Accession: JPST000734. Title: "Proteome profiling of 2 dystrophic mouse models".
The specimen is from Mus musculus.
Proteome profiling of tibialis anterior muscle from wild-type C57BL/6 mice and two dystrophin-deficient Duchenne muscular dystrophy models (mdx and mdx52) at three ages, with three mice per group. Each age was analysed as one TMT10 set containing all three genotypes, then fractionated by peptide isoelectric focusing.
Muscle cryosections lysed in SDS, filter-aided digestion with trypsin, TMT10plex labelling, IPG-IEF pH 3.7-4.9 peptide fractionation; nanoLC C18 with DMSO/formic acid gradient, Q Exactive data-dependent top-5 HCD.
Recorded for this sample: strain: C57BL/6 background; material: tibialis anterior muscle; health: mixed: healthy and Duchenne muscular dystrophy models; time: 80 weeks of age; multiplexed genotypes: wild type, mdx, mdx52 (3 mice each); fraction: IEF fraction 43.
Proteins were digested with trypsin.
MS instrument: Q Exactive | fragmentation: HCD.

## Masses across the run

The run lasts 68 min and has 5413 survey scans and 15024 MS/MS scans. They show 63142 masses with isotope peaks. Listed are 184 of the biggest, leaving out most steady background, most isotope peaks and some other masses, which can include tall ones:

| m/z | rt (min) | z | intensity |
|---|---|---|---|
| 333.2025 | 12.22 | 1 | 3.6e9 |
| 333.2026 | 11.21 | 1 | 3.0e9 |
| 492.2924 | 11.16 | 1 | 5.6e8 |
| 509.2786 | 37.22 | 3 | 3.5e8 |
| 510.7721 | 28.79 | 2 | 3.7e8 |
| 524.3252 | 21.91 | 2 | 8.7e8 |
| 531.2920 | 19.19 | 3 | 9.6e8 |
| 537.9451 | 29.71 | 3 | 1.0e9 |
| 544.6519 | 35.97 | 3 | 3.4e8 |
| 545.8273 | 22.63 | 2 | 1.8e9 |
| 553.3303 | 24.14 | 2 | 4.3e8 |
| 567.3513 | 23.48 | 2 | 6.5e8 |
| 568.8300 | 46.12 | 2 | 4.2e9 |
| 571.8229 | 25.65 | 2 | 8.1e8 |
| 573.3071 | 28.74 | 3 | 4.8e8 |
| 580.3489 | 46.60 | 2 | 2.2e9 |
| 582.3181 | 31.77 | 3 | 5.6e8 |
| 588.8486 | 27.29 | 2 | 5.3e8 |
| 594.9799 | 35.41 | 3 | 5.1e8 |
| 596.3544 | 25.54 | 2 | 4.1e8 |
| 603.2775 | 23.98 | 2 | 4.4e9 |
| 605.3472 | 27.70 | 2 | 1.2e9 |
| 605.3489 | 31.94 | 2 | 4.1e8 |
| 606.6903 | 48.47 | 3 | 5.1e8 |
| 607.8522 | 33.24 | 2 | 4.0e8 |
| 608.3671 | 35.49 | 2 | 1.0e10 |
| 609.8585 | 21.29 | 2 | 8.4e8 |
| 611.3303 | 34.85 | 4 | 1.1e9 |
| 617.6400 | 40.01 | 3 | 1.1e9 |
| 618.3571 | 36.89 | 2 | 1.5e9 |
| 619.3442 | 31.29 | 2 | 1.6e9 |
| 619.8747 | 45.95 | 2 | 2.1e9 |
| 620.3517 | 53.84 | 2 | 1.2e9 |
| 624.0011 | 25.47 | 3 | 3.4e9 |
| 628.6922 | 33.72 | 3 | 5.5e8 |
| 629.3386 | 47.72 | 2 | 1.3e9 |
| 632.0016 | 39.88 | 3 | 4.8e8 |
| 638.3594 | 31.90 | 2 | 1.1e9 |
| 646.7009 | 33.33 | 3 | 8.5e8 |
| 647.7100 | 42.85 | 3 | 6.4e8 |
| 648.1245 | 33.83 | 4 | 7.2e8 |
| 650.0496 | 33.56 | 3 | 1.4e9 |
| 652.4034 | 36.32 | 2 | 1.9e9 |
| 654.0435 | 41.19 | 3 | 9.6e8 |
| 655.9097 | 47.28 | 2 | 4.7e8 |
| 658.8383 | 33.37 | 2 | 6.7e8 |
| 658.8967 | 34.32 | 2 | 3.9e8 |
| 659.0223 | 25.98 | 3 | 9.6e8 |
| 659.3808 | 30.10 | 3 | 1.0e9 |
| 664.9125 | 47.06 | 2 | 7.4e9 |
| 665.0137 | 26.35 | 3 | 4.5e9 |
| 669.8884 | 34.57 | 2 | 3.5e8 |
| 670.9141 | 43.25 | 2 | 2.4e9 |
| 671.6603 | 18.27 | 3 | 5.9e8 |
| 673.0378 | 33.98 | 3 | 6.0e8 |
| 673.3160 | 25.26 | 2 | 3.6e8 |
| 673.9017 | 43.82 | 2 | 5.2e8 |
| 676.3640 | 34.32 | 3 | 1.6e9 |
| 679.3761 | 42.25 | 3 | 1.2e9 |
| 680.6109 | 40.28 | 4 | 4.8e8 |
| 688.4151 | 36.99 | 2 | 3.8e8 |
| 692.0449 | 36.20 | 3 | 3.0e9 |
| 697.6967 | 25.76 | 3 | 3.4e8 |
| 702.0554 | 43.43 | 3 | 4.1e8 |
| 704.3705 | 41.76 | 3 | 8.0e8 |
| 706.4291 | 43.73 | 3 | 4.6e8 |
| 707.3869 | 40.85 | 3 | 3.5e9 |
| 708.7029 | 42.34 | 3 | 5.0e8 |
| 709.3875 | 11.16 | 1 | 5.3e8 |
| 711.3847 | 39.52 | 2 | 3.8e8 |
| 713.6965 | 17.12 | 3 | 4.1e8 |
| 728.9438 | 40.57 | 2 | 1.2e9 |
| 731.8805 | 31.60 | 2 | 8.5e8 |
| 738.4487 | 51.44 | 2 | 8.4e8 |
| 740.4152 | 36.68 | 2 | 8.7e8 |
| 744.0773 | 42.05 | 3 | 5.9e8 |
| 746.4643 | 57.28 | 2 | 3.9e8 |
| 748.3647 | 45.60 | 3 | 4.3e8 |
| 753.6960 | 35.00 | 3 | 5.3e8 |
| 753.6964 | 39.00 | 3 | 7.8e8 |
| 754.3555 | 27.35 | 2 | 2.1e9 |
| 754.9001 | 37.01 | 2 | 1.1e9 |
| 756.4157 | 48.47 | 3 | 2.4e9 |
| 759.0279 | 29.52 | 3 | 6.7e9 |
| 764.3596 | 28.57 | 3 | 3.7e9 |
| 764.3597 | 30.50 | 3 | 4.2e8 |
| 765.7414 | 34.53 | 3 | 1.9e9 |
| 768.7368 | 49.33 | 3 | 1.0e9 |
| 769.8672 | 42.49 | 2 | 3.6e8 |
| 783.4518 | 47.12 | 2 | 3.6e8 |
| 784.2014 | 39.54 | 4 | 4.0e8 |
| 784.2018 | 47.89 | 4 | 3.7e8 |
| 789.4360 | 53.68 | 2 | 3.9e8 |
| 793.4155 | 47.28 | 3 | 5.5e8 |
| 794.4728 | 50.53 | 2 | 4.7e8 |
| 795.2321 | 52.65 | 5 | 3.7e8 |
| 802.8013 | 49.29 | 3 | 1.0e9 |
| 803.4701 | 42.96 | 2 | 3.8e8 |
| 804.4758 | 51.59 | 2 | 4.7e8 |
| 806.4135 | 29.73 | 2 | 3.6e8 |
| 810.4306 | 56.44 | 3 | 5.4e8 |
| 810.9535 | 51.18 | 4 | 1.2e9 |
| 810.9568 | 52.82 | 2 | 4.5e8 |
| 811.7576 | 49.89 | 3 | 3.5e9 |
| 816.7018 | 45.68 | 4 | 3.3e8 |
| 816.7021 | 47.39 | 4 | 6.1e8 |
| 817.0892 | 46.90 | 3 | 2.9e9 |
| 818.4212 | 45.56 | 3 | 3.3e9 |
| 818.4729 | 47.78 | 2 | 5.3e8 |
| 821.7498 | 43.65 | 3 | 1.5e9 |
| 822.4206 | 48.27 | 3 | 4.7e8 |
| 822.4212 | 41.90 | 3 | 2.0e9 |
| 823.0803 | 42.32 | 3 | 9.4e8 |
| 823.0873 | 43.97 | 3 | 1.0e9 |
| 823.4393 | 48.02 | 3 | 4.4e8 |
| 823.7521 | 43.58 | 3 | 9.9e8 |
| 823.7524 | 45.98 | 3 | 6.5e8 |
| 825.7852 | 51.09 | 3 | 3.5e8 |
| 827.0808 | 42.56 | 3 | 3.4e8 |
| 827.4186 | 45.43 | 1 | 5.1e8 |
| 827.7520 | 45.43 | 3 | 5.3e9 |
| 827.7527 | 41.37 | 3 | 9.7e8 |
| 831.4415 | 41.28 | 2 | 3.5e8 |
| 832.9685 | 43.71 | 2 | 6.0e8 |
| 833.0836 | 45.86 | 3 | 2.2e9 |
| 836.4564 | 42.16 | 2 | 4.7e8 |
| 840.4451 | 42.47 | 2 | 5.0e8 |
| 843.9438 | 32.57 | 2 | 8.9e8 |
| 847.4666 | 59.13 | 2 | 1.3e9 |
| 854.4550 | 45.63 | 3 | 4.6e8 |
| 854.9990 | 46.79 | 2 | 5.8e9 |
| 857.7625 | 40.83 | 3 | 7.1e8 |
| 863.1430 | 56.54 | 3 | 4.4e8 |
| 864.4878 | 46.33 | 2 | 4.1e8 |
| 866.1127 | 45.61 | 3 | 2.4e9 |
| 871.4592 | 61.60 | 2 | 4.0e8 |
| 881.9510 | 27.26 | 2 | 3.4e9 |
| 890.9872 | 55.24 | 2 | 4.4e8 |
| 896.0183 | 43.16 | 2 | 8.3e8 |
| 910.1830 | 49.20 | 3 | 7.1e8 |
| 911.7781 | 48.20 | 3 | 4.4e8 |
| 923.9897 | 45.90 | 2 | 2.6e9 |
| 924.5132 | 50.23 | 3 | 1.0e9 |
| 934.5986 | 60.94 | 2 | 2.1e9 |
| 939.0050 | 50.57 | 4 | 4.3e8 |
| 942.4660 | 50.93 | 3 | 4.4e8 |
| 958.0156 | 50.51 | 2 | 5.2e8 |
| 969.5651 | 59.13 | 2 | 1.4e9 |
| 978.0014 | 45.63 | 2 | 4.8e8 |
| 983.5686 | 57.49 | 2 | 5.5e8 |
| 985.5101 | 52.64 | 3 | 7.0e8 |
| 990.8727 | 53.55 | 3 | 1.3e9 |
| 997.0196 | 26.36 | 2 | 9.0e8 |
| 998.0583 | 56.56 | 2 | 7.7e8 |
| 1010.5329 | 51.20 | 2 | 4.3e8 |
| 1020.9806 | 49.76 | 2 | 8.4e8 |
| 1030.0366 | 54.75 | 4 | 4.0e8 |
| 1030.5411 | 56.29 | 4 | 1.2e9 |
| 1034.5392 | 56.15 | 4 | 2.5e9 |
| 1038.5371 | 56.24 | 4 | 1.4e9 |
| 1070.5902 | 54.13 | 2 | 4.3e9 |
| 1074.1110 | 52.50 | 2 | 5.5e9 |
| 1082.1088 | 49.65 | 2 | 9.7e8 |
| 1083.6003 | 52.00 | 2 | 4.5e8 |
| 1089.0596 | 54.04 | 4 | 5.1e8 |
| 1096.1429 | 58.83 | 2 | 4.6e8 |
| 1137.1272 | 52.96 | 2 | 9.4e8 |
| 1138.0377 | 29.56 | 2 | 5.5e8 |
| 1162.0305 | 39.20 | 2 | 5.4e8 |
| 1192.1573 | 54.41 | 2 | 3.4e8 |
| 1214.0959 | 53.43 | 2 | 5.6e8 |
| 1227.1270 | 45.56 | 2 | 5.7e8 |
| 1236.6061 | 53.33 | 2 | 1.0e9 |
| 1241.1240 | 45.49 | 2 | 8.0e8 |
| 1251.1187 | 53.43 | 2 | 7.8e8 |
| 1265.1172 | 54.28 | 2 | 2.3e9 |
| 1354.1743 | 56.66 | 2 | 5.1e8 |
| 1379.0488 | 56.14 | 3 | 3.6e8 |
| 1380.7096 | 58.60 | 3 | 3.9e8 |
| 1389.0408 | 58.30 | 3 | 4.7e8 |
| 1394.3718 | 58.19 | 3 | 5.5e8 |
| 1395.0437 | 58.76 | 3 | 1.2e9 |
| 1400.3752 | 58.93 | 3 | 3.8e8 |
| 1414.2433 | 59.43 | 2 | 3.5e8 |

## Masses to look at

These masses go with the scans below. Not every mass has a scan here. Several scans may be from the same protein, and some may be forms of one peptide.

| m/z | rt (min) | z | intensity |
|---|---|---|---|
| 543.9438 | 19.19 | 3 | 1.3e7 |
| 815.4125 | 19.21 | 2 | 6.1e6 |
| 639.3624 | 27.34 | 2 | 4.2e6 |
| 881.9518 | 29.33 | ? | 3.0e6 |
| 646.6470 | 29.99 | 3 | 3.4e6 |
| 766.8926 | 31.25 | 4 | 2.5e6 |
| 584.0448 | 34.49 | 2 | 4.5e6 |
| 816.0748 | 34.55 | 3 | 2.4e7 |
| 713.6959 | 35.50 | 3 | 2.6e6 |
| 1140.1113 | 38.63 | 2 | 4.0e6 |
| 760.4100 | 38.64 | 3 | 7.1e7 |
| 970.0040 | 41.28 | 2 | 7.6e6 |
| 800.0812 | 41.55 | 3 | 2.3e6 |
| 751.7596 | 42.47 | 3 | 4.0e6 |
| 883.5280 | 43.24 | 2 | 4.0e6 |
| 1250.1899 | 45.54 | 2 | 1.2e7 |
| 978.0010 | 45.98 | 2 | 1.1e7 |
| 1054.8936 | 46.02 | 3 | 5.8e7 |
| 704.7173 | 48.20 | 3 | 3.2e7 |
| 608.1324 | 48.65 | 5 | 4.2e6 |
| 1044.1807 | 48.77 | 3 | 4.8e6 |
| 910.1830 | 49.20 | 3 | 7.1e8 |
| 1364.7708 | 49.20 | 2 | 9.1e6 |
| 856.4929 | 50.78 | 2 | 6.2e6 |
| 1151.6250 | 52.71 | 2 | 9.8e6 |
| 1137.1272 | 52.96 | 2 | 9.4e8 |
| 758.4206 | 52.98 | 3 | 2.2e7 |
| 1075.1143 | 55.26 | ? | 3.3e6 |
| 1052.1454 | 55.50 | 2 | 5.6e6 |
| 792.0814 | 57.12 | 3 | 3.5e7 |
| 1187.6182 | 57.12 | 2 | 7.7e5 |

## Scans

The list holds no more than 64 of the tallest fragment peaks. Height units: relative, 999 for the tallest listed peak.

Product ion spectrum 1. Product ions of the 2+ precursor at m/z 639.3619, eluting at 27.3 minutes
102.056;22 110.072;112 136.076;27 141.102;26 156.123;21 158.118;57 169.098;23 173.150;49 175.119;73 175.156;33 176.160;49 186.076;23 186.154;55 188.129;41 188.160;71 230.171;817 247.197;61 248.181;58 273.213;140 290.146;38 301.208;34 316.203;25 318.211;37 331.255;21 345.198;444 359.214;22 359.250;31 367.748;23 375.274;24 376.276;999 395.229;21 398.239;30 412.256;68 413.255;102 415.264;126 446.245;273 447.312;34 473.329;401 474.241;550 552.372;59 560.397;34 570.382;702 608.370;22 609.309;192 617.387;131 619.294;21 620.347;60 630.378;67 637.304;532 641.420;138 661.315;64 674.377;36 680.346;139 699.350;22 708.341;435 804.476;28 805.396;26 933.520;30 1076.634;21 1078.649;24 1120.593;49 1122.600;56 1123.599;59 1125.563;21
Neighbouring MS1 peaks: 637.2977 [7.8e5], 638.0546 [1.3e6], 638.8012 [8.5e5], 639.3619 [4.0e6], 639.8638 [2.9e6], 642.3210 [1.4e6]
Fragment ions: 376.276 = y1, 473.329 = y2, 570.382 = y3, 641.420 = y4, 804.476 = y5, 933.520 = y6, 345.198 = b1, 474.241 = b2, 637.304 = b3, 708.341 = b4, 805.396 = b5, 359.250 = y1-NH3, 552.372 = y3-H2O, 619.294 = b3-H2O, 446.245 = a2, 609.309 = a3, 680.346 = a4, 141.102 = internal AP-CO, 169.098 = internal AP, 102.056 = E immonium, 136.076 = Y immonium, 230.171 = tag ion
Ranking:
1) (+229.16)-DEYAPPK(+229.16) - firm

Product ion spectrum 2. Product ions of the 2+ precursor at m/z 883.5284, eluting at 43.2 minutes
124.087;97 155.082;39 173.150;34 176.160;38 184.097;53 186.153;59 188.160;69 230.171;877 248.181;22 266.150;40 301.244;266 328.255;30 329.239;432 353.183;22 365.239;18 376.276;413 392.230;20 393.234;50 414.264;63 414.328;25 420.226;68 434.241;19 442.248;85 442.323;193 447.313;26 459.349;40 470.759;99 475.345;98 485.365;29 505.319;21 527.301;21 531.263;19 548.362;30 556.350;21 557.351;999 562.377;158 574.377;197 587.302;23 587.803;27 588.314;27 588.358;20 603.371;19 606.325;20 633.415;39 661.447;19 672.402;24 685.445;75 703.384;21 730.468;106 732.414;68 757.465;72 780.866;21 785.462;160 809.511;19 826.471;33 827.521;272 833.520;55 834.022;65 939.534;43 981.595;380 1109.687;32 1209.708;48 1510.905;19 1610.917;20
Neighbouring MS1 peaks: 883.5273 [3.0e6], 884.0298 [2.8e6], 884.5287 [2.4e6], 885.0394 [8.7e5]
Fragment ions: 376.276 = y1, 475.345 = y2, 562.377 = y3, 633.415 = y4, 730.468 = y5, 827.521 = y6, 414.264 = y6^2, 981.595 = y8, 1209.708 = y9, 329.239 = b1, 442.323 = b2, 557.351 = b3, 785.462 = b4, 939.534 = b6, 809.511 = y6-H2O, 301.244 = a1, 414.328 = a2, 757.465 = a4, 155.082 = internal PG, 266.150 = internal PPA, 353.183 = internal PPAS, 420.226 = internal PGPPA, 230.171 = tag ion
Ranking:
1) (+229.16)-VLDK(+100.02)PGPPASVK(+229.16) - good

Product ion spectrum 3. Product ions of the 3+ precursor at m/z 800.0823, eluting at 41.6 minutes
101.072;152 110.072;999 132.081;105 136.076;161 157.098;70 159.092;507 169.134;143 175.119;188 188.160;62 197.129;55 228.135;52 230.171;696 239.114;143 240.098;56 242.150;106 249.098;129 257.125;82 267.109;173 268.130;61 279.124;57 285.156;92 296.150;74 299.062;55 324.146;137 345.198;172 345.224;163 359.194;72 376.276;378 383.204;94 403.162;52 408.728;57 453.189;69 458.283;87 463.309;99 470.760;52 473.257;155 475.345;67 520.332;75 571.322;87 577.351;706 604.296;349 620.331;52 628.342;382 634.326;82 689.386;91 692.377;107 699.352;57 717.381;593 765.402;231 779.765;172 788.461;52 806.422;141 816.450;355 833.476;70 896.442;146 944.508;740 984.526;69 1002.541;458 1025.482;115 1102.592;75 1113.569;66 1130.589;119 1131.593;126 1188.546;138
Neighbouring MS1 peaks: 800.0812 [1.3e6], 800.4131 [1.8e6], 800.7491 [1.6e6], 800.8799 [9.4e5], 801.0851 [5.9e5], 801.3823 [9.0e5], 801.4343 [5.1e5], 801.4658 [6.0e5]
Fragment ions: 376.276 = y1, 463.309 = y2, 520.332 = y3, 577.351 = y4, 692.377 = y5, 806.422 = y6, 1002.541 = y8, 1131.593 = y9, 345.198 = b1, 473.257 = b2, 604.296 = b3, 717.381 = b4, 816.450 = b5, 944.508 = b6, 1130.589 = b7, 634.326 = b8^2, 984.526 = y8-H2O, 1113.569 = b7-NH3, 689.386 = a4, 1102.592 = a7, 169.134 = internal PV-CO, 197.129 = internal PV, 228.135 = internal VQ, 239.114 = internal HE-CO, 249.098 = internal HE-H2O, 267.109 = internal HE, 296.150 = internal WH-CO, 324.146 = internal WH, 453.189 = internal WHE, 101.072 = Q immonium, 110.072 = H immonium, 159.092 = W immonium, 230.171 = tag ion
Ranking:
1) (+229.16)-DQMLVQWHEPVNDGGSK(+229.16) - firm

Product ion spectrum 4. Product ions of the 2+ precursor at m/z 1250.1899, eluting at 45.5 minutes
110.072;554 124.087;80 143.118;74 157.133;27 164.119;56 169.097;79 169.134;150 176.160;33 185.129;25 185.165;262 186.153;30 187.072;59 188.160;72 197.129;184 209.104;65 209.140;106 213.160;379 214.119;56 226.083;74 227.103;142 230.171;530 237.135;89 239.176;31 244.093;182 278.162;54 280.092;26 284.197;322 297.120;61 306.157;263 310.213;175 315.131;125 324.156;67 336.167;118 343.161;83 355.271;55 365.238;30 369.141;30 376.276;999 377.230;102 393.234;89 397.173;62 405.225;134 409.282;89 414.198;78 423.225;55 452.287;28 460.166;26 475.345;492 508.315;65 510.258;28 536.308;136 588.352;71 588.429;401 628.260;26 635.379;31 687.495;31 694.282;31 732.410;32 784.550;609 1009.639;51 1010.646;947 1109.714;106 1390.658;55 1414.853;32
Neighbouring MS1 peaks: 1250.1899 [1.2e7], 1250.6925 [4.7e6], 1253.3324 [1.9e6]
Fragment ions: 376.276 = y1, 475.345 = y2, 588.429 = y3, 687.495 = y4, 784.550 = y5, 1010.646 = y7, 1109.714 = y8, 1414.853 = y11, 213.160 = b2, 284.197 = b3, 1390.658 = b14, 185.165 = a2, 157.133 = internal LA-CO, 169.097 = internal PA, 169.134 = internal VP-CO, 185.129 = internal LA, 187.072 = internal GE, 197.129 = internal VP, 209.104 = internal AH, 209.140 = internal HV-CO, 214.119 = internal VN, 226.083 = internal NE-H2O, 227.103 = internal PE, 237.135 = internal HV, 244.093 = internal NE, 297.120 = internal NEA-H2O, 306.157 = internal PAH, 310.213 = internal PVL, 315.131 = internal NEA, 324.156 = internal PEP, 343.161 = internal VNE, 405.225 = internal PAHV, 409.282 = internal PVLV, 414.198 = internal AVNE, 423.225 = internal VPEP, 536.308 = internal PEPVL, 635.379 = internal PEPVLV, 110.072 = H immonium, 230.171 = tag ion
Ranking:
1) VLAVNEAGESDPAHVPEPVLVK(+229.16) - good

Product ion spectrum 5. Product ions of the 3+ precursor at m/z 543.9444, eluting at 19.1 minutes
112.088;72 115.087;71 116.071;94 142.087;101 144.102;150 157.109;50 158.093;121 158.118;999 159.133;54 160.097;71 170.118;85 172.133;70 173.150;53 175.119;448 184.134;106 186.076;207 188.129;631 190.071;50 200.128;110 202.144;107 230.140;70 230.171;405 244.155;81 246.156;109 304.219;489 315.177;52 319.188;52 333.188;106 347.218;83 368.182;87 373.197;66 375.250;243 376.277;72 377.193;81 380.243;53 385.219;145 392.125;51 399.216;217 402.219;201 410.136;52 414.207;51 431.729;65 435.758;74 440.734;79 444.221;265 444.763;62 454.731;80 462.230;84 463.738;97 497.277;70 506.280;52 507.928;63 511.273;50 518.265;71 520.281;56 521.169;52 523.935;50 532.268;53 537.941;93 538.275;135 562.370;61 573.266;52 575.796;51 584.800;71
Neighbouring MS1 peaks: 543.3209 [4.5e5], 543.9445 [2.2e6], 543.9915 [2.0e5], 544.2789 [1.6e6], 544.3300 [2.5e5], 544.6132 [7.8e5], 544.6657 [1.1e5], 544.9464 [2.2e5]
Fragment ions: 175.119 = y1, 246.156 = y2, 333.188 = y3, 462.230 = y4, 402.219 = b2, 380.243 = b3^2, 463.738 = b4^2, 520.281 = b5^2, 584.800 = b6^2, 157.109 = y1-H2O, 158.093 = y1-NH3, 315.177 = y3-H2O, 444.221 = y4-H2O, 573.266 = y5-H2O, 454.731 = b4-H2O^2, 511.273 = b5-H2O^2, 575.796 = b6-H2O^2, 537.941 = precursor-H2O^3, 112.088 = R-NH3 immonium, 230.171 = tag ion, 538.275 = precursor-H2O^3 isotope
Ranking:
1) (+229.16)-GDK(+229.16)EIEESAR with a calcium ion in place of two protons (+37.947 Da); the site is not settled - good

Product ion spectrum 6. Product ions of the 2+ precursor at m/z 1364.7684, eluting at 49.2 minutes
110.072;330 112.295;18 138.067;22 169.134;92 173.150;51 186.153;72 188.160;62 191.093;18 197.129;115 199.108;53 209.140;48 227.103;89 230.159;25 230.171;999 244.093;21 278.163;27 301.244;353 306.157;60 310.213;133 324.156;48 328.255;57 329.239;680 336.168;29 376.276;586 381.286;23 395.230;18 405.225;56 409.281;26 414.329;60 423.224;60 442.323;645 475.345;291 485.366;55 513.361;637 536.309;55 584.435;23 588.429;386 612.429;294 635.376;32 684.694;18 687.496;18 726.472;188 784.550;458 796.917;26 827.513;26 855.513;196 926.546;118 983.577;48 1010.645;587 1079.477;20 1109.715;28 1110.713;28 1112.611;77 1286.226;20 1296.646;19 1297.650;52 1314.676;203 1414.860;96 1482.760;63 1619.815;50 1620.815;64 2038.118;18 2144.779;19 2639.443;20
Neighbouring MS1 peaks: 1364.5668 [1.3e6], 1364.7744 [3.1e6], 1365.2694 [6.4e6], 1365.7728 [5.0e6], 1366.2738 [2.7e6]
Compared with scan 4, the neutral mass is about 229.16 Da heavier. The peaks in common include that scan's y1, y2, y3, y4, y5, y7, y8 and y11. Shifted by that mass: that scan's b2 to 442.323, b3 to 513.361, b14 to 1619.815.
Fragment ions: 376.276 = y1, 475.345 = y2, 588.429 = y3, 687.496 = y4, 784.550 = y5, 1010.645 = y7, 1109.715 = y8, 1414.860 = y11, 329.239 = b1, 442.323 = b2, 513.361 = b3, 612.429 = b4, 726.472 = b5, 855.513 = b6, 926.546 = b7, 983.577 = b8, 1112.611 = b9, 1314.676 = b11, 1482.760 = b13, 1619.815 = b14, 1297.650 = b11-NH3, 301.244 = a1, 414.329 = a2, 485.366 = a3, 584.435 = a4, 169.134 = internal VP-CO, 197.129 = internal VP, 199.108 = internal PE-CO, 227.103 = internal PE, 244.093 = internal NE, 306.157 = internal PAH, 310.213 = internal PVL, 324.156 = internal PEP, 405.225 = internal PAHV, 409.281 = internal PVLV, 423.224 = internal VPEP, 536.309 = internal PEPVL, 635.376 = internal PEPVLV, 110.072 = H immonium, 230.171 = tag ion, 1110.713 = y8 isotope, 1620.815 = b14 isotope
Ranking:
1) (+229.16)-VLAVNEAGESDPAHVPEPVLVK(+229.16) - firm

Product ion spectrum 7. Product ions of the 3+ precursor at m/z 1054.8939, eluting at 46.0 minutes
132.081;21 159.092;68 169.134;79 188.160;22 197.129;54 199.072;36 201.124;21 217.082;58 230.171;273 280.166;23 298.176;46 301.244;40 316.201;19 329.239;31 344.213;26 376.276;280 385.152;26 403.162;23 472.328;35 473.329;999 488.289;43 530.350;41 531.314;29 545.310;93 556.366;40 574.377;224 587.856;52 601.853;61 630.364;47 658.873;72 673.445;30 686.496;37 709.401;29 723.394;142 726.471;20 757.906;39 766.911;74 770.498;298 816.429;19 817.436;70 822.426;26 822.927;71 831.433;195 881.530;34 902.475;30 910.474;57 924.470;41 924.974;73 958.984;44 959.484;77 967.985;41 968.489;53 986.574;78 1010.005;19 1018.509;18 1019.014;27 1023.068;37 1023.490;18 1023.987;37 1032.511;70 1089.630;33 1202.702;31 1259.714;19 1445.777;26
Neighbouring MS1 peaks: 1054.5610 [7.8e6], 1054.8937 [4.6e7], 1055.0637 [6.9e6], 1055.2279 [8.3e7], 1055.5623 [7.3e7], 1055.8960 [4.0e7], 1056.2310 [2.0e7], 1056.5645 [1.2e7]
Fragment ions: 376.276 = y1, 473.329 = y2, 574.377 = y3, 673.445 = y4, 770.498 = y5, 986.574 = y7, 329.239 = b1, 686.496 = b2, 488.289 = b4^2, 545.310 = b5^2, 1202.702 = b6, 601.853 = b6^2, 1259.714 = b7, 630.364 = b7^2, 658.873 = b8^2, 1445.777 = b9, 723.394 = b9^2, 766.911 = b10^2, 831.433 = b11^2, 924.470 = b12^2, 967.985 = b13^2, 1032.511 = b14^2, 556.366 = y3-H2O, 881.530 = y6-H2O, 757.906 = b10-H2O^2, 822.426 = b11-H2O^2, 822.927 = b11-NH3^2, 958.984 = b13-H2O^2, 959.484 = b13-NH3^2, 301.244 = a1, 169.134 = internal PV-CO, 197.129 = internal PV, 199.072 = internal ES-H2O, 201.124 = internal IS, 217.082 = internal ES, 280.166 = internal PVT-H2O, 298.176 = internal PVT, 385.152 = internal SEW-H2O, 403.162 = internal SEW, 159.092 = W immonium, 230.171 = tag ion, 924.974 = b12^2 isotope, 968.489 = b13^2 isotope
Ranking:
1) (+229.16)-VK(+229.16)C(+57.02)ENLGGESEWSEISEPVTPK(+229.16) - firm

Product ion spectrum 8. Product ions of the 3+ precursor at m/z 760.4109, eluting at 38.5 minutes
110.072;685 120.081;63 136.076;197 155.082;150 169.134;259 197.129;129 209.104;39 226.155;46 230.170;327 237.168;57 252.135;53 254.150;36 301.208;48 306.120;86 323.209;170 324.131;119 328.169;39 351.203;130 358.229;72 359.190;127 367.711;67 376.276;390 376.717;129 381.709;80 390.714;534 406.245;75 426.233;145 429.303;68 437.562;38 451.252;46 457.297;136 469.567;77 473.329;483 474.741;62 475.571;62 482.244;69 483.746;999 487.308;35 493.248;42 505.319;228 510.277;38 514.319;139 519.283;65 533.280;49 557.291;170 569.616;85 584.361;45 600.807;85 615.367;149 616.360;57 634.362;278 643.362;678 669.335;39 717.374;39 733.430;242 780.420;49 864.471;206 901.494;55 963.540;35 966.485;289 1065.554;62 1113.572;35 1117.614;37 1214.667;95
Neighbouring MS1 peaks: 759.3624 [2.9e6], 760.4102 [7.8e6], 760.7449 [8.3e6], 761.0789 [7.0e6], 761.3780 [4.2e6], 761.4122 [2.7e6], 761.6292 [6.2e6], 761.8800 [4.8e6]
Fragment ions: 376.276 = y1, 505.319 = y2, 634.362 = y3, 733.430 = y4, 864.471 = y5, 963.540 = y6, 1117.614 = y8, 1214.667 = y9, 301.208 = b1, 358.229 = b2, 457.297 = b3, 514.319 = b4, 643.362 = b5, 780.420 = b6, 390.714 = b6^2, 426.233 = b7^2, 966.485 = b8, 483.746 = b8^2, 1065.554 = b9, 533.280 = b9^2, 487.308 = y2-H2O, 381.709 = b6-H2O^2, 474.741 = b8-H2O^2, 429.303 = a3, 615.367 = a5, 155.082 = internal PG, 169.134 = internal VP-CO, 197.129 = internal VP, 209.104 = internal HA, 252.135 = internal PGP, 254.150 = internal VPG, 306.120 = internal GEH-H2O, 324.131 = internal GEH, 328.169 = internal PVM, 351.203 = internal VPGP, 482.244 = internal PGPVM, 110.072 = H immonium, 230.170 = tag ion
Ranking:
1) (+229.16)-AGVGEHADVPGPVMVEEK(+229.16) - firm

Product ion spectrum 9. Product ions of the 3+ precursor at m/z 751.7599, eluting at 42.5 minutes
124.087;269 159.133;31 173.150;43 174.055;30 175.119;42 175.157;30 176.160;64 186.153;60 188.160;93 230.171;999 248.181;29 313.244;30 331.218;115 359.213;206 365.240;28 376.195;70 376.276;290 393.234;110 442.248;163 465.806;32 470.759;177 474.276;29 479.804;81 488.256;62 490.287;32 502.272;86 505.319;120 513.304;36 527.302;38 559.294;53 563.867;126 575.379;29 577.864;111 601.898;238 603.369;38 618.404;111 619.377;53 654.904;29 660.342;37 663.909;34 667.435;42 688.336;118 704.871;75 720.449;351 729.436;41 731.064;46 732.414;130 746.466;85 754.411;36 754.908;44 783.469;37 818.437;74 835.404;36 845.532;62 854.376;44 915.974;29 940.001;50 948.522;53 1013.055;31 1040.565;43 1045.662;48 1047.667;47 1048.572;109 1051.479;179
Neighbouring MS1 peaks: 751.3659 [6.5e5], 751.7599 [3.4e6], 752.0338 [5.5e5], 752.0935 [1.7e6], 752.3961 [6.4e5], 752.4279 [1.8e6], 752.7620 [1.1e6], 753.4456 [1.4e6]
Fragment ions: 376.276 = y1, 505.319 = y2, 618.404 = y3, 746.466 = y4, 845.532 = y5, 601.898 = y6^2, 783.469 = y9^2, 359.213 = b1, 502.272 = b2, 559.294 = b3, 688.336 = b4, 835.404 = b5, 1051.479 = b7, 704.871 = b8^2, 754.411 = b9^2, 818.437 = b10^2, 729.436 = y4-NH3, 331.218 = a1, 474.276 = a2, 660.342 = a4, 230.171 = tag ion, 754.908 = b9^2 isotope
Ranking:
1) (+229.16)-EE(+14.02)GEFTDK(+229.16)VQIEK(+229.16) - good

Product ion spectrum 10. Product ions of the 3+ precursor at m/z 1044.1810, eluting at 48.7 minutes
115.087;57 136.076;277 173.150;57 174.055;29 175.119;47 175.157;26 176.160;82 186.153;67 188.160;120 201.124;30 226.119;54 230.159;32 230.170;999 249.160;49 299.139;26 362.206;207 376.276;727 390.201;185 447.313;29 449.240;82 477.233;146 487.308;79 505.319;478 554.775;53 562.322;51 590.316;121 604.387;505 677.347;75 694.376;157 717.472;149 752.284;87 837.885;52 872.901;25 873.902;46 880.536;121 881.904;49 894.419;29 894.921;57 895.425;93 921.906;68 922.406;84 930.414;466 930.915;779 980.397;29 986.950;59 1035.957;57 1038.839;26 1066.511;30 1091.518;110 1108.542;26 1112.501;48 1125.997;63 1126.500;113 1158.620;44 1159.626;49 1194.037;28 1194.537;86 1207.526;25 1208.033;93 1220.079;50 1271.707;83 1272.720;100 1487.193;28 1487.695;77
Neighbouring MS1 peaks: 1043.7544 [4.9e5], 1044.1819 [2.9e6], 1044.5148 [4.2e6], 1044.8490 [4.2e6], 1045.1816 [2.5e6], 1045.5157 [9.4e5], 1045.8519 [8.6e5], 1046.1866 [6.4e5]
Fragment ions: 376.276 = y1, 505.319 = y2, 604.387 = y3, 717.472 = y4, 880.536 = y5, 1158.620 = y7, 1271.707 = y8, 390.201 = b1, 477.233 = b2, 590.316 = b3, 677.347 = b4, 487.308 = y2-H2O, 921.906 = b15-NH3^2, 362.206 = a1, 449.240 = a2, 562.322 = a3, 201.124 = internal SL, 226.119 = internal PQ, 136.076 = Y immonium, 230.170 = tag ion, 922.406 = b15-NH3^2 isotope, 1159.626 = y7 isotope, 1272.720 = y8 isotope
Ranking:
1) (+229.16)-C(+57.02)SLSWGRPQE(+14.02)DGGADIDYYIVEK(+229.16) - tentative
2) (+229.16)-C(+57.02)SLSWGRPQED(+14.02)GGADIDYYIVEK(+229.16) - speculative
3) (+229.16)-C(+57.02)SLSWGRPQEDGGAD(+14.02)IDYYIVEK(+229.16) - speculative
4) (+229.16)-C(+57.02)SLSWGR(+14.02)PQEDGGADIDYYIVEK(+229.16) - speculative
The fragments leave the site open.

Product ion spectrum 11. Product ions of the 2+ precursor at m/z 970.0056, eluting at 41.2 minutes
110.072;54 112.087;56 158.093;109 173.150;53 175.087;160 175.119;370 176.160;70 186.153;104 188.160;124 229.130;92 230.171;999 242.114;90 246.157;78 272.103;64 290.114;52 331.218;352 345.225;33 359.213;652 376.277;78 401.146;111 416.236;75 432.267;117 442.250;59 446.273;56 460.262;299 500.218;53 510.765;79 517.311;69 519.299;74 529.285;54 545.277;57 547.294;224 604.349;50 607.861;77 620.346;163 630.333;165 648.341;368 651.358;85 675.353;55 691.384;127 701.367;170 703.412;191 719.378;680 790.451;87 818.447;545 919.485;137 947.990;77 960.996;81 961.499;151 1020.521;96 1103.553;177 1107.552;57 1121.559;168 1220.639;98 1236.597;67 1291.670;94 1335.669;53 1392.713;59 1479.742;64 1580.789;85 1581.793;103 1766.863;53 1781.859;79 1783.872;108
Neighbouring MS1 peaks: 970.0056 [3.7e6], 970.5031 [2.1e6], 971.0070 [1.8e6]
Fragment ions: 175.119 = y1, 246.157 = y2, 345.225 = y3, 446.273 = y4, 517.311 = y5, 604.349 = y6, 703.412 = y7, 919.485 = y9, 1121.559 = y10, 1220.639 = y11, 1291.670 = y12, 1392.713 = y13, 1479.742 = y14, 1580.789 = y15, 359.213 = b1, 460.262 = b2, 547.294 = b3, 648.341 = b4, 719.378 = b5, 818.447 = b6, 1020.521 = b7, 1107.552 = b8, 1236.597 = b9, 1335.669 = b10, 158.093 = y1-NH3, 229.130 = y2-NH3, 1103.553 = y10-H2O, 442.250 = b2-H2O, 529.285 = b3-H2O, 630.333 = b4-H2O, 701.367 = b5-H2O, 331.218 = a1, 432.267 = a2, 519.299 = a3, 620.346 = a4, 691.384 = a5, 790.451 = a6, 960.996 = precursor-H2O^2, 961.499 = precursor-NH3^2, 272.103 = internal W(+15.99)S-H2O, 290.114 = internal W(+15.99)S, 112.087 = R-NH3 immonium, 230.171 = tag ion, 1581.793 = y15 isotope
Ranking:
1) (+229.16)-ETSTAVW(+15.99)SEVSATVAR - good

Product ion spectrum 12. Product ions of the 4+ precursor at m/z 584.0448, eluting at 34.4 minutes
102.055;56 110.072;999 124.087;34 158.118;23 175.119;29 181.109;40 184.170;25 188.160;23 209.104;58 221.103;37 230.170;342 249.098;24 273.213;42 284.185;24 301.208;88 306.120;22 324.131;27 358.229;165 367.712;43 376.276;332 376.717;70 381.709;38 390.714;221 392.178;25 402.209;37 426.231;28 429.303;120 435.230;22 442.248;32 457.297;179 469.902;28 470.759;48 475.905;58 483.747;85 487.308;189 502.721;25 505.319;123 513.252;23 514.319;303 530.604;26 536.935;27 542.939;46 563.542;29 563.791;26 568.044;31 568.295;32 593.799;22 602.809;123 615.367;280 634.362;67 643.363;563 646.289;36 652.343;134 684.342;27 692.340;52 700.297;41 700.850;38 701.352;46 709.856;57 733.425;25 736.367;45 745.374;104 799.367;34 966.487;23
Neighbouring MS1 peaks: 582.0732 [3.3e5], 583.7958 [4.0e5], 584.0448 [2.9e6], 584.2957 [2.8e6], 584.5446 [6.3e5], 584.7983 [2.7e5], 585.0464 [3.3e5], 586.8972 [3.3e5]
Fragment ions: none made
Ranking: none found

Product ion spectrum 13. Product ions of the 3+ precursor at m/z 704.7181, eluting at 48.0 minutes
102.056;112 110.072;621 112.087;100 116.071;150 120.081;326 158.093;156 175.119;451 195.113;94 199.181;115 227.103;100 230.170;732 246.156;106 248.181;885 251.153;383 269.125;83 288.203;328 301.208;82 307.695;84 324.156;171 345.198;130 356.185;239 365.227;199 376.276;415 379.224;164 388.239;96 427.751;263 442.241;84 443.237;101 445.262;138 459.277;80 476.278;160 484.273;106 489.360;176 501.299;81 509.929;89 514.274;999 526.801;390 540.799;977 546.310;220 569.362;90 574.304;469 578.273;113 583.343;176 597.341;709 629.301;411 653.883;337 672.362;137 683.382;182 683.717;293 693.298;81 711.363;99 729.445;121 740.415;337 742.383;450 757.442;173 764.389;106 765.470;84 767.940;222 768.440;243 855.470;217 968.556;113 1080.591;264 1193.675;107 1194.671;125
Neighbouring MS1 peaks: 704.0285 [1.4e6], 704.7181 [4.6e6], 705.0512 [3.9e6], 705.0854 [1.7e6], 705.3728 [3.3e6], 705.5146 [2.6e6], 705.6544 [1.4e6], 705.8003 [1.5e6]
Fragment ions: 175.119 = y1, 246.156 = y2, 578.273 = y5, 693.298 = y6, 345.198 = b1, 501.299 = b2, 251.153 = b2^2, 307.695 = b3^2, 757.442 = b4, 379.224 = b4^2, 427.751 = b5^2, 476.278 = b6^2, 1080.591 = b7, 540.799 = b7^2, 1193.675 = b8, 597.341 = b8^2, 653.883 = b9^2, 767.940 = b11^2, 158.093 = y1-NH3, 443.237 = y4-CH4SO, 514.274 = y5-CH4SO, 629.301 = y6-CH4SO, 742.383 = y7-CH4SO, 855.470 = y8-CH4SO, 968.556 = y9-CH4SO, 484.273 = b2-NH3, 740.415 = b4-NH3, 729.445 = a4, 683.382 = precursor-CH4SO^3, 324.156 = internal PPE, 102.056 = E immonium, 112.087 = R-NH3 immonium, 230.170 = tag ion, 683.717 = precursor-CH4SO^3 isotope, 768.440 = b11^2 isotope, 1194.671 = b8 isotope
Ranking:
1) (+229.16)-DRLE(+14.02)PPELILDANM(+15.99)AR - good

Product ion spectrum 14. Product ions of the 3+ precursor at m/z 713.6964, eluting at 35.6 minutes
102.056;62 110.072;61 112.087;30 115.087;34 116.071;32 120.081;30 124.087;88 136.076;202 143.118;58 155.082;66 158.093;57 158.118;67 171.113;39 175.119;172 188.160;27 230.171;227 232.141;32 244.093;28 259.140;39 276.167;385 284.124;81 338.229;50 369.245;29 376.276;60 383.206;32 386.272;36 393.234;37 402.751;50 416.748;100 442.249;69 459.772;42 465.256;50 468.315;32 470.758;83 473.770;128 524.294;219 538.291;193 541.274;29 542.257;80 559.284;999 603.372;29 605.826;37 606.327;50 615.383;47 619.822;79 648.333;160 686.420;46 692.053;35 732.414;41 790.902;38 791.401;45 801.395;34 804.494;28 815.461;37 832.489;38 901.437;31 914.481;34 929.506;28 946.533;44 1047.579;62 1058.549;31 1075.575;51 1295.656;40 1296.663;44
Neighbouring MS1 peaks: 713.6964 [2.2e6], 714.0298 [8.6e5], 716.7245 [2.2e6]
Fragment ions: 175.119 = y1, 276.167 = y2, 559.284 = y5, 901.437 = y9, 386.272 = b1, 832.489 = b5, 416.748 = b5^2, 946.533 = b6, 473.770 = b6^2, 1075.575 = b7, 538.291 = b7^2, 619.822 = b8^2, 1295.656 = b9, 648.333 = b9^2, 790.902 = b12^2, 158.093 = y1-NH3, 259.140 = y2-NH3, 541.274 = y5-H2O, 542.257 = y5-NH3, 468.315 = b2-NH3, 615.383 = b3-NH3, 686.420 = b4-NH3, 815.461 = b5-NH3, 929.506 = b6-NH3, 465.256 = b6-NH3^2, 1058.549 = b7-NH3, 804.494 = a5, 1047.579 = a7, 143.118 = internal GI-CO, 155.082 = internal PG, 171.113 = internal GI, 244.093 = internal EN, 284.124 = internal PGE, 102.056 = E immonium, 112.087 = R-NH3 immonium, 120.081 = F immonium, 136.076 = Y immonium, 230.171 = tag ion, 791.401 = b12^2 isotope, 1296.663 = b9 isotope
Ranking:
1) (+229.16)-RVFAENEYGIGDPGETR - firm

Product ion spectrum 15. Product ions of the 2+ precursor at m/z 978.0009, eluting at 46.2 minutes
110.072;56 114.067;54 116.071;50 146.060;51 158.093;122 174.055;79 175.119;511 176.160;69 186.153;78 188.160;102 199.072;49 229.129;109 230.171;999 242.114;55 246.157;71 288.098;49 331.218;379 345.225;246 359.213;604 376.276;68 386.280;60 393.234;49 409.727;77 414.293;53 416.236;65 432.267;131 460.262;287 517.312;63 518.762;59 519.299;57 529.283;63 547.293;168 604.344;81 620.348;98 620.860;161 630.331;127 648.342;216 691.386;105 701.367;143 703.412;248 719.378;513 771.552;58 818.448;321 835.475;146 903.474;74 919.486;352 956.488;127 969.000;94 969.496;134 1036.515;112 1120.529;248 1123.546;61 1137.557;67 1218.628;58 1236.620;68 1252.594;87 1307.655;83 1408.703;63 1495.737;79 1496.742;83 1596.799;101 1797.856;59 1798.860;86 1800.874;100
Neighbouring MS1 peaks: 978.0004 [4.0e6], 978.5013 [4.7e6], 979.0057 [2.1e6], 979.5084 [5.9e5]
Against scan 11, the neutral mass is about 15.99 Da heavier. Recurring here: scan 11's b6, y1, y2, y3, y5, y6, y7 and y9. Moved by the same mass: that scan's b7 to 1036.515, b8 to 1123.546, b9 to 1252.594, y10 to 1137.557, y11 to 1236.620.
Fragment ions: 175.119 = y1, 246.157 = y2, 345.225 = y3, 517.312 = y5, 604.344 = y6, 703.412 = y7, 919.486 = y9, 1137.557 = y10, 1236.620 = y11, 1307.655 = y12, 1408.703 = y13, 1495.737 = y14, 1596.799 = y15, 359.213 = b1, 460.262 = b2, 547.293 = b3, 648.342 = b4, 719.378 = b5, 818.448 = b6, 1036.515 = b7, 1123.546 = b8, 1252.594 = b9, 158.093 = y1-NH3, 229.129 = y2-NH3, 1120.529 = y10-NH3, 529.283 = b3-H2O, 630.331 = b4-H2O, 701.367 = b5-H2O, 331.218 = a1, 432.267 = a2, 519.299 = a3, 620.348 = a4, 691.386 = a5, 969.000 = precursor-H2O^2, 969.496 = precursor-NH3^2, 230.171 = tag ion, 1496.742 = y14 isotope
Ranking:
1) (+229.16)-ETSTAVW(+31.99)SEVSATVAR - good

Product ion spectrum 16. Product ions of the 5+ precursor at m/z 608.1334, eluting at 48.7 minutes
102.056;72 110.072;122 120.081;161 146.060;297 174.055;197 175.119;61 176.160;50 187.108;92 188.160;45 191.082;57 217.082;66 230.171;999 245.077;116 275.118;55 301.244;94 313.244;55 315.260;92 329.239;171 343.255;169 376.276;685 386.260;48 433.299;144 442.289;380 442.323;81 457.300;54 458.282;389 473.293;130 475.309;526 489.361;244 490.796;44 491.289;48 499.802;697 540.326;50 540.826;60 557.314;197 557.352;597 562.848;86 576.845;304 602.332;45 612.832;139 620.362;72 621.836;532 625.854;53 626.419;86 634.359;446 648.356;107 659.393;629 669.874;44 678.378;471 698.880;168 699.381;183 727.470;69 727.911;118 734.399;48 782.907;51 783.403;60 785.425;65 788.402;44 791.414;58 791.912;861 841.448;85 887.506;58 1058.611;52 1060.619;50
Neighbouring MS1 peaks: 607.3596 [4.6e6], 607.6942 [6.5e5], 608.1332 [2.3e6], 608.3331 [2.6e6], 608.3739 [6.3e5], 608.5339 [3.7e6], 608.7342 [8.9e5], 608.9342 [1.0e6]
Fragment ions: 376.276 = y1, 489.361 = y2, 626.419 = y3, 727.470 = y4, 442.289 = y5^2, 499.802 = y6^2, 557.314 = y7^2, 621.836 = y8^2, 678.378 = y9^2, 727.911 = y10^2, 785.425 = y11^2, 343.255 = b1, 458.282 = b2, 648.356 = b3, 576.845 = b5^2, 634.359 = b6^2, 698.880 = b7^2, 734.399 = b8^2, 791.912 = b9^2, 841.448 = b10^2, 490.796 = y6-H2O^2, 491.289 = y6-NH3^2, 612.832 = y8-H2O^2, 782.907 = b9-H2O^2, 783.403 = b9-NH3^2, 315.260 = a1, 620.362 = a3, 217.082 = internal DE-CO, 245.077 = internal DE, 473.293 = internal K(+229.16)D, 602.332 = internal K(+229.16)DE, 102.056 = E immonium, 110.072 = H immonium, 120.081 = F immonium, 230.171 = tag ion, 699.381 = b7^2 isotope
Ranking:
1) (+229.16)-IDW(+3.99)FK(+229.16)DEADVLEDDRTHIK(+229.16) - good

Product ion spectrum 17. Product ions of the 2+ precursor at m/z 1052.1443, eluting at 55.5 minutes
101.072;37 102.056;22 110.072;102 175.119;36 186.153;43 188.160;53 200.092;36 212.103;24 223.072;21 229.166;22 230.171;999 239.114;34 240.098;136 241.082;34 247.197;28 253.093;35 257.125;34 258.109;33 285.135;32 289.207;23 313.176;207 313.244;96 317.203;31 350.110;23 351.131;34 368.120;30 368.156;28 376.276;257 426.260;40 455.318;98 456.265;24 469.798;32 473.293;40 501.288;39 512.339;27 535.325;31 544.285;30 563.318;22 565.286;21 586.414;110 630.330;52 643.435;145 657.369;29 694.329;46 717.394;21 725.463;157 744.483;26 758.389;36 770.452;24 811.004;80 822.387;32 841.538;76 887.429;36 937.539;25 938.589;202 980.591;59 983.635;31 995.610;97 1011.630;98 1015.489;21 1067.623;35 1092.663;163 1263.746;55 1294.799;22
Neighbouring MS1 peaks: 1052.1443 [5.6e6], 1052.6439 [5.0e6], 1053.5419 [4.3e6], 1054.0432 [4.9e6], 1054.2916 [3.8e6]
Fragment ions: 376.276 = y1, 586.414 = y3, 643.435 = y4, 744.483 = y5, 841.538 = y6, 938.589 = y7, 469.798 = y7^2, 995.610 = y8, 1092.663 = y9, 1011.630 = b6, 983.635 = a6, 563.318 = internal PPTGPI, 230.171 = tag ion
Ranking:
1) (+229.16)-VIILDK(+100.02)PGPPTGPIK(+229.16) - good

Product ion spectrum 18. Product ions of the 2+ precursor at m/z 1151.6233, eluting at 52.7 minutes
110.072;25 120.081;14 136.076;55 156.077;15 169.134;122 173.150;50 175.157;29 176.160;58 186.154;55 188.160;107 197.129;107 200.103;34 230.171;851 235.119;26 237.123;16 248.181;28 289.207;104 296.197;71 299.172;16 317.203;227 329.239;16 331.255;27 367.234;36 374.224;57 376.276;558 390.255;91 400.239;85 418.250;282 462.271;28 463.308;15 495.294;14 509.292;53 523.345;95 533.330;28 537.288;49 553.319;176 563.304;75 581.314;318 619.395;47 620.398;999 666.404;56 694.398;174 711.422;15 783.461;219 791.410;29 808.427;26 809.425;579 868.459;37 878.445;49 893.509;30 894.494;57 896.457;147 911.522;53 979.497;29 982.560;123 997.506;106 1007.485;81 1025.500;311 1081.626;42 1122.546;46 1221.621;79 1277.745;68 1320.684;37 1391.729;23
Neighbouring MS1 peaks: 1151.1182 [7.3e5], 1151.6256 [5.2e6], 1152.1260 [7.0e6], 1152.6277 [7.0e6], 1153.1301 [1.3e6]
Fragment ions: 376.276 = y1, 523.345 = y2, 620.398 = y3, 783.461 = y4, 911.522 = y5, 982.560 = y6, 1081.626 = y7, 1277.745 = y9, 317.203 = b1, 418.250 = b2, 581.314 = b3, 694.398 = b4, 809.425 = b5, 896.457 = b6, 1025.500 = b7, 1122.546 = b8, 1221.621 = b9, 1320.684 = b10, 1391.729 = b11, 894.494 = y5-NH3, 400.239 = b2-H2O, 563.304 = b3-H2O, 791.410 = b5-H2O, 878.445 = b6-H2O, 1007.485 = b7-H2O, 289.207 = a1, 390.255 = a2, 553.319 = a3, 666.404 = a4, 868.459 = a6, 997.506 = a7, 169.134 = internal PV-CO, 197.129 = internal PV, 200.103 = internal AQ, 296.197 = internal PVV, 299.172 = internal VAQ, 367.234 = internal PVVA, 495.294 = internal PVVAQ, 120.081 = F immonium, 136.076 = Y immonium, 230.171 = tag ion
Ranking:
1) (+229.16)-STYLN(+0.98)SEPVVAQYPFK(+229.16) - firm

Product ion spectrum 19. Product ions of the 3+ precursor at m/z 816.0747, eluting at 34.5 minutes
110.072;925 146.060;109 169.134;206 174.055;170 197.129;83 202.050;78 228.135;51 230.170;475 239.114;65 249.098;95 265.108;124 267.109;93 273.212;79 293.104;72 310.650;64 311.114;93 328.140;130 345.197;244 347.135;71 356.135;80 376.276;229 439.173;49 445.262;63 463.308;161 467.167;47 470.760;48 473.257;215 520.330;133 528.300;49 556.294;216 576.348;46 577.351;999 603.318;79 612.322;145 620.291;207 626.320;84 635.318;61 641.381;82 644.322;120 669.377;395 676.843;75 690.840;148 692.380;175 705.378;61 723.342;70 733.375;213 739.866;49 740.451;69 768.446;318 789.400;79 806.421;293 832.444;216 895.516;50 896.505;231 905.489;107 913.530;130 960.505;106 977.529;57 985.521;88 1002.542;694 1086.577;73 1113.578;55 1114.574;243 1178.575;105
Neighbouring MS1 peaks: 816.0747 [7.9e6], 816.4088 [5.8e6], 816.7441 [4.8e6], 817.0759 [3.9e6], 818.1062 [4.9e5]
Against scan 3, the neutral mass is about 47.98 Da heavier. Recurring here: scan 3's b2, y1, y2, y3, y4, y5, y6 and y8. Moved by the same mass: scan 3's b7 to 1178.575.
Fragment ions: 376.276 = y1, 463.308 = y2, 520.330 = y3, 577.351 = y4, 692.380 = y5, 806.421 = y6, 905.489 = y7, 1002.542 = y8, 345.197 = b1, 473.257 = b2, 620.291 = b3, 733.375 = b4, 832.444 = b5, 960.505 = b6, 1178.575 = b7, 789.400 = y6-NH3, 985.521 = y8-NH3, 1113.578 = y9-H2O, 556.294 = b3-CH4SO, 669.377 = b4-CH4SO, 768.446 = b5-CH4SO, 896.505 = b6-CH4SO, 1114.574 = b7-CH4SO, 445.262 = a2, 705.378 = a4, 169.134 = internal PV-CO, 197.129 = internal PV, 228.135 = internal VQ, 239.114 = internal HE-CO, 249.098 = internal HE-H2O, 267.109 = internal HE, 328.140 = internal W(+31.99)H-CO, 347.135 = internal QW(+31.99), 356.135 = internal W(+31.99)H, 110.072 = H immonium, 230.170 = tag ion
Ranking:
1) (+229.16)-DQM(+15.99)LVQW(+31.99)HEPVNDGGSK(+229.16) - good

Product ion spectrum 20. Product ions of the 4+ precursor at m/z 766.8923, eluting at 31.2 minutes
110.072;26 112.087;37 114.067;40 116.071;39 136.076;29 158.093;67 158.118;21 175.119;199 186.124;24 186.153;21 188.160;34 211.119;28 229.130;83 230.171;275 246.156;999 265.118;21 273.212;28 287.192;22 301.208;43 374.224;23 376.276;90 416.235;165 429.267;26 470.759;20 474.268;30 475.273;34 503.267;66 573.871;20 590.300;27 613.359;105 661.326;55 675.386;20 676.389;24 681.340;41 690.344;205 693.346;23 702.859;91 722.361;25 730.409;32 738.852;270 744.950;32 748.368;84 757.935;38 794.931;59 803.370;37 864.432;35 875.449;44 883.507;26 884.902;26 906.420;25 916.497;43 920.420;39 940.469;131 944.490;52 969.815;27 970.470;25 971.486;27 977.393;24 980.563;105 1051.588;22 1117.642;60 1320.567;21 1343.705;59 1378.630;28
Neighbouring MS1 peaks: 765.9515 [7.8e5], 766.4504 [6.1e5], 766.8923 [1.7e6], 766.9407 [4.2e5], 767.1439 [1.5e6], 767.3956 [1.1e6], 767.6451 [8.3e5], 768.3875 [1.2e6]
Fragment ions: 175.119 = y1, 246.156 = y2, 474.268 = y4, 613.359 = y9^2, 730.409 = y11^2, 794.931 = y12^2, 287.192 = b1, 374.224 = b2, 503.267 = b3, 590.300 = b4, 748.368 = b6, 944.490 = b8, 681.340 = b11^2, 738.852 = b12^2, 803.370 = b13^2, 884.902 = b14^2, 920.420 = b15^2, 864.432 = b20^3, 940.469 = b22^3, 158.093 = y1-NH3, 229.130 = y2-NH3, 475.273 = a3, 916.497 = a8, 883.507 = internal PK(+229.16)AELD, 112.087 = R-NH3 immonium, 136.076 = Y immonium, 230.171 = tag ion
Ranking:
1) (+229.16)-GSESTGPVTC(+57.02)RDEYAPPK(+229.16)AELDAR - firm

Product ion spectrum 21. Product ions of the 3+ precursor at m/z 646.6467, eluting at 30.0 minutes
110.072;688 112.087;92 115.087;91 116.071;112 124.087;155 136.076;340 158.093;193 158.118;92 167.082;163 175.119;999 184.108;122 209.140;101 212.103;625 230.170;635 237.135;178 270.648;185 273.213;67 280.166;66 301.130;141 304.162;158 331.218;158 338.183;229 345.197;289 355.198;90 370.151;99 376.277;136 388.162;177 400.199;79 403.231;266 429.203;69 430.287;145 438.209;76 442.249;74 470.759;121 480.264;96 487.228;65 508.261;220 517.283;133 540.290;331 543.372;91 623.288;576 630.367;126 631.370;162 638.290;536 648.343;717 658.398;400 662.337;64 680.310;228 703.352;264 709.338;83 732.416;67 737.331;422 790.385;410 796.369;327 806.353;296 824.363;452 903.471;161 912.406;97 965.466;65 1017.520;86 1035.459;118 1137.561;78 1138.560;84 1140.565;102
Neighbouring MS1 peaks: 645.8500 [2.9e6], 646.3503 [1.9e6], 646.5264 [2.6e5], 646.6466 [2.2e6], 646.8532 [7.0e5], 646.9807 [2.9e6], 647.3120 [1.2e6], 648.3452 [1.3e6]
Fragment ions: 175.119 = y1, 304.162 = y2, 403.231 = y3, 540.290 = y4, 270.648 = y4^2, 703.352 = y5, 790.385 = y6, 903.471 = y7, 1017.520 = y8, 345.197 = b1, 508.261 = b2, 623.288 = b3, 680.310 = b4, 737.331 = b5, 824.363 = b6, 1035.459 = b8, 158.093 = y1-NH3, 806.353 = b6-H2O, 480.264 = a2, 709.338 = a5, 796.369 = a6, 184.108 = internal PN-CO, 209.140 = internal HV-CO, 212.103 = internal PN, 237.135 = internal HV, 301.130 = internal YH, 370.151 = internal SYH-H2O, 388.162 = internal SYH, 400.199 = internal YHV, 487.228 = internal SYHV, 110.072 = H immonium, 112.087 = R-NH3 immonium, 136.076 = Y immonium, 230.170 = tag ion
Ranking:
1) (+229.16)-DYDGGSPNLSYHVER - firm

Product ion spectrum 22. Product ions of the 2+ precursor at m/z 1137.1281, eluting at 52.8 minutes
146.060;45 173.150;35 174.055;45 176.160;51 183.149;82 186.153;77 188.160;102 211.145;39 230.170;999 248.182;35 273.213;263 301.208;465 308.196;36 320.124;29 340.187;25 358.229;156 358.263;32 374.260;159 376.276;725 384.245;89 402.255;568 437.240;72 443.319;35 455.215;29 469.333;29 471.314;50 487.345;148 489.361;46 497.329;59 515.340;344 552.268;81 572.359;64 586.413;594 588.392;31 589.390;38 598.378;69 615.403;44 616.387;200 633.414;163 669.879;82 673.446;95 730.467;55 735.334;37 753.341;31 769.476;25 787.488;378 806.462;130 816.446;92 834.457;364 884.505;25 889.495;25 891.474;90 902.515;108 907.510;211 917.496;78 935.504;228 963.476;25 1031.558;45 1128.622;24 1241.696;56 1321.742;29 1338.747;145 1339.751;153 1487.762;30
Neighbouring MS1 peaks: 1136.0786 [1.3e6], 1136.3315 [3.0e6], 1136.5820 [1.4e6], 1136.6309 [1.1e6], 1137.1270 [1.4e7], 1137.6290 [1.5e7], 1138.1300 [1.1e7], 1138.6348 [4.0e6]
Fragment ions: 376.276 = y1, 489.361 = y2, 586.413 = y3, 673.446 = y4, 730.467 = y5, 787.488 = y6, 902.515 = y7, 1031.558 = y8, 1241.696 = y10, 1338.747 = y11, 669.879 = y11^2, 301.208 = b1, 402.255 = b2, 515.340 = b3, 616.387 = b4, 834.457 = b5, 935.504 = b6, 358.263 = y1-H2O, 769.476 = y6-H2O, 884.505 = y7-H2O, 384.245 = b2-H2O, 497.329 = b3-H2O, 598.378 = b4-H2O, 816.446 = b5-H2O, 917.496 = b6-H2O, 273.213 = a1, 374.260 = a2, 487.345 = a3, 588.392 = a4, 806.462 = a5, 907.510 = a6, 1128.622 = precursor-NH3^2, 183.149 = internal PL-CO, 211.145 = internal PL, 308.196 = internal PPL, 320.124 = internal TW(+31.99), 340.187 = internal PLE, 437.240 = internal PPLE, 455.215 = internal PLED, 552.268 = internal PPLED, 230.170 = tag ion, 1339.751 = y11 isotope
Ranking:
1) (+229.16)-ATLTW(+31.99)TPPLEDGGSPIK(+229.16) - good

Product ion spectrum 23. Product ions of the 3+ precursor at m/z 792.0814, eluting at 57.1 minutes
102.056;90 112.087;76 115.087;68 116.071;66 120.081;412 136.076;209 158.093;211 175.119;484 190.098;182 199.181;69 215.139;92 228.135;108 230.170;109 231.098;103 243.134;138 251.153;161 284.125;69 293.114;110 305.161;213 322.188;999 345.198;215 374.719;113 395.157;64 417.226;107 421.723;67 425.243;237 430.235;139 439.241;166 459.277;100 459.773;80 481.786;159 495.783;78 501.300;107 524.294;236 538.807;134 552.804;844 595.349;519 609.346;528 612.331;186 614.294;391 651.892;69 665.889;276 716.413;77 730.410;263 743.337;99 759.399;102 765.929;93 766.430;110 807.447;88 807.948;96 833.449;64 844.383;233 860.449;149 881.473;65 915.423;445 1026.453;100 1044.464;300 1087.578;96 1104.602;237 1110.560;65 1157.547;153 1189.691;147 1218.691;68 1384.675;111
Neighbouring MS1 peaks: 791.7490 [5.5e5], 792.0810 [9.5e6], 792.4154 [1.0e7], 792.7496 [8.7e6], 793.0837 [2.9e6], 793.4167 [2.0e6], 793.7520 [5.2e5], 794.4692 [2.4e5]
Fragment ions: 175.119 = y1, 322.188 = y2, 614.294 = y4, 743.337 = y5, 844.383 = y6, 915.423 = y7, 1044.464 = y8, 1157.547 = y9, 1384.675 = y12, 345.198 = b1, 501.300 = b2, 251.153 = b2^2, 439.241 = b5^2, 495.783 = b6^2, 524.294 = b7^2, 1104.602 = b8, 552.804 = b8^2, 609.346 = b9^2, 665.889 = b10^2, 730.410 = b11^2, 765.929 = b12^2, 158.093 = y1-NH3, 305.161 = y2-NH3, 1026.453 = y8-H2O, 612.331 = b3-NH3, 759.399 = b4-NH3, 860.449 = b5-NH3, 430.235 = b5-H2O^2, 1087.578 = b8-NH3, 807.447 = b13-H2O^2, 215.139 = internal TI, 228.135 = internal IGG, 231.098 = internal TE, 243.134 = internal LE, 293.114 = internal EY, 102.056 = E immonium, 112.087 = R-NH3 immonium, 120.081 = F immonium, 136.076 = Y immonium, 230.170 = tag ion, 766.430 = b12^2 isotope, 807.948 = b13-H2O^2 isotope
Ranking:
1) (+229.16)-DRQFTIGGLLEATEYEFR - firm

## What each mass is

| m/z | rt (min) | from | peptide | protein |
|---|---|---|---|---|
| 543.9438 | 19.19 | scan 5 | (+229.16)-GDK(+229.16)EIEESAR, carrying a calcium ion in place of two protons (+37.947 Da) at an undetermined site | Ttn |
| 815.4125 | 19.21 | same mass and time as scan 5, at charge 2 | (+229.16)-GDK(+229.16)EIEESAR with a calcium ion in place of two protons (+37.947 Da); the site is not settled | Ttn |
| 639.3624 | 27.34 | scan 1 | (+229.16)-DEYAPPK(+229.16) | Ttn |
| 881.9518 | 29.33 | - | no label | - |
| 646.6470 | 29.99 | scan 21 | (+229.16)-DYDGGSPNLSYHVER | Ttn |
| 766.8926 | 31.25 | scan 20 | (+229.16)-GSESTGPVTC(+57.02)RDEYAPPK(+229.16)AELDAR | Ttn |
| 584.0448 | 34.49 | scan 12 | no label | - |
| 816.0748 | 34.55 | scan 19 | (+229.16)-DQM(+15.99)LVQW(+31.99)HEPVNDGGSK(+229.16) | Ttn |
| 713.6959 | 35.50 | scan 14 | (+229.16)-RVFAENEYGIGDPGETR | Ttn |
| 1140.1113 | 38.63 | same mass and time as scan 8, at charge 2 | (+229.16)-AGVGEHADVPGPVMVEEK(+229.16) | Ttn |
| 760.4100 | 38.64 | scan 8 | (+229.16)-AGVGEHADVPGPVMVEEK(+229.16) | Ttn |
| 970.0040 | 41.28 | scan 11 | (+229.16)-ETSTAVW(+15.99)SEVSATVAR | Ttn |
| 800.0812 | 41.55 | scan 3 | (+229.16)-DQMLVQWHEPVNDGGSK(+229.16) | Ttn |
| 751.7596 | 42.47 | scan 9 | (+229.16)-EE(+14.02)GEFTDK(+229.16)VQIEK(+229.16) | Ttn |
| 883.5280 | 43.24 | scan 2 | (+229.16)-VLDK(+100.02)PGPPASVK(+229.16) | Ttn |
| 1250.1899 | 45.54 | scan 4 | VLAVNEAGESDPAHVPEPVLVK(+229.16) | Ttn |
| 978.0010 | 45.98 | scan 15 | (+229.16)-ETSTAVW(+31.99)SEVSATVAR | Ttn |
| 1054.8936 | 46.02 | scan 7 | (+229.16)-VK(+229.16)C(+57.02)ENLGGESEWSEISEPVTPK(+229.16) | Ttn |
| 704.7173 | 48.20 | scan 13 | (+229.16)-DRLE(+14.02)PPELILDANM(+15.99)AR | Ttn |
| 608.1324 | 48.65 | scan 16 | (+229.16)-IDW(+3.99)FK(+229.16)DEADVLEDDRTHIK(+229.16) | Ttn |
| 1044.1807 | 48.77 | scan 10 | (+229.16)-C(+57.02)SLSWGRPQE(+14.02)DGGADIDYYIVEK(+229.16) (site uncertain) | Ttn |
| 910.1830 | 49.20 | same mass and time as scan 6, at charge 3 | (+229.16)-VLAVNEAGESDPAHVPEPVLVK(+229.16) | Ttn |
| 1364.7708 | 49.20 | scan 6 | (+229.16)-VLAVNEAGESDPAHVPEPVLVK(+229.16) | Ttn |
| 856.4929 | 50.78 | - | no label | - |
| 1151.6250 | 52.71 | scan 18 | (+229.16)-STYLN(+0.98)SEPVVAQYPFK(+229.16) | Ttn |
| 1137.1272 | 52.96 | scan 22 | (+229.16)-ATLTW(+31.99)TPPLEDGGSPIK(+229.16) | Ttn |
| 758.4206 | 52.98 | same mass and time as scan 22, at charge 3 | (+229.16)-ATLTW(+31.99)TPPLEDGGSPIK(+229.16) | Ttn |
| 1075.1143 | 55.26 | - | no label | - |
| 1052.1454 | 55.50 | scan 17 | (+229.16)-VIILDK(+100.02)PGPPTGPIK(+229.16) | Ttn |
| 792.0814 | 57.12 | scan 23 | (+229.16)-DRQFTIGGLLEATEYEFR | Ttn |
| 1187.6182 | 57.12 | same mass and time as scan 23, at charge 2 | (+229.16)-DRQFTIGGLLEATEYEFR | Ttn |

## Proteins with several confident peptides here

- Scans 1, 2, 3, 4, 5, 6, 7, 8, 9, 10, 11, 13, 14, 15, 16, 17, 18, 19, 20, 21, 22 and 23: 19 peptides of Titin (Ttn, A2ASS6). These scans cover residues 18639-18657, 18978-19015, 19914-19928, 21174-21185, 21648-21664, 22278-22294, 24113-24128, 24708-24725, 25451-25460, 25850-25862, 26308-26324, 27689-27711, 28400-28415, 30817-30840, 31615-31629, 32276-32293 and 32688-32709 of its 35213 residues.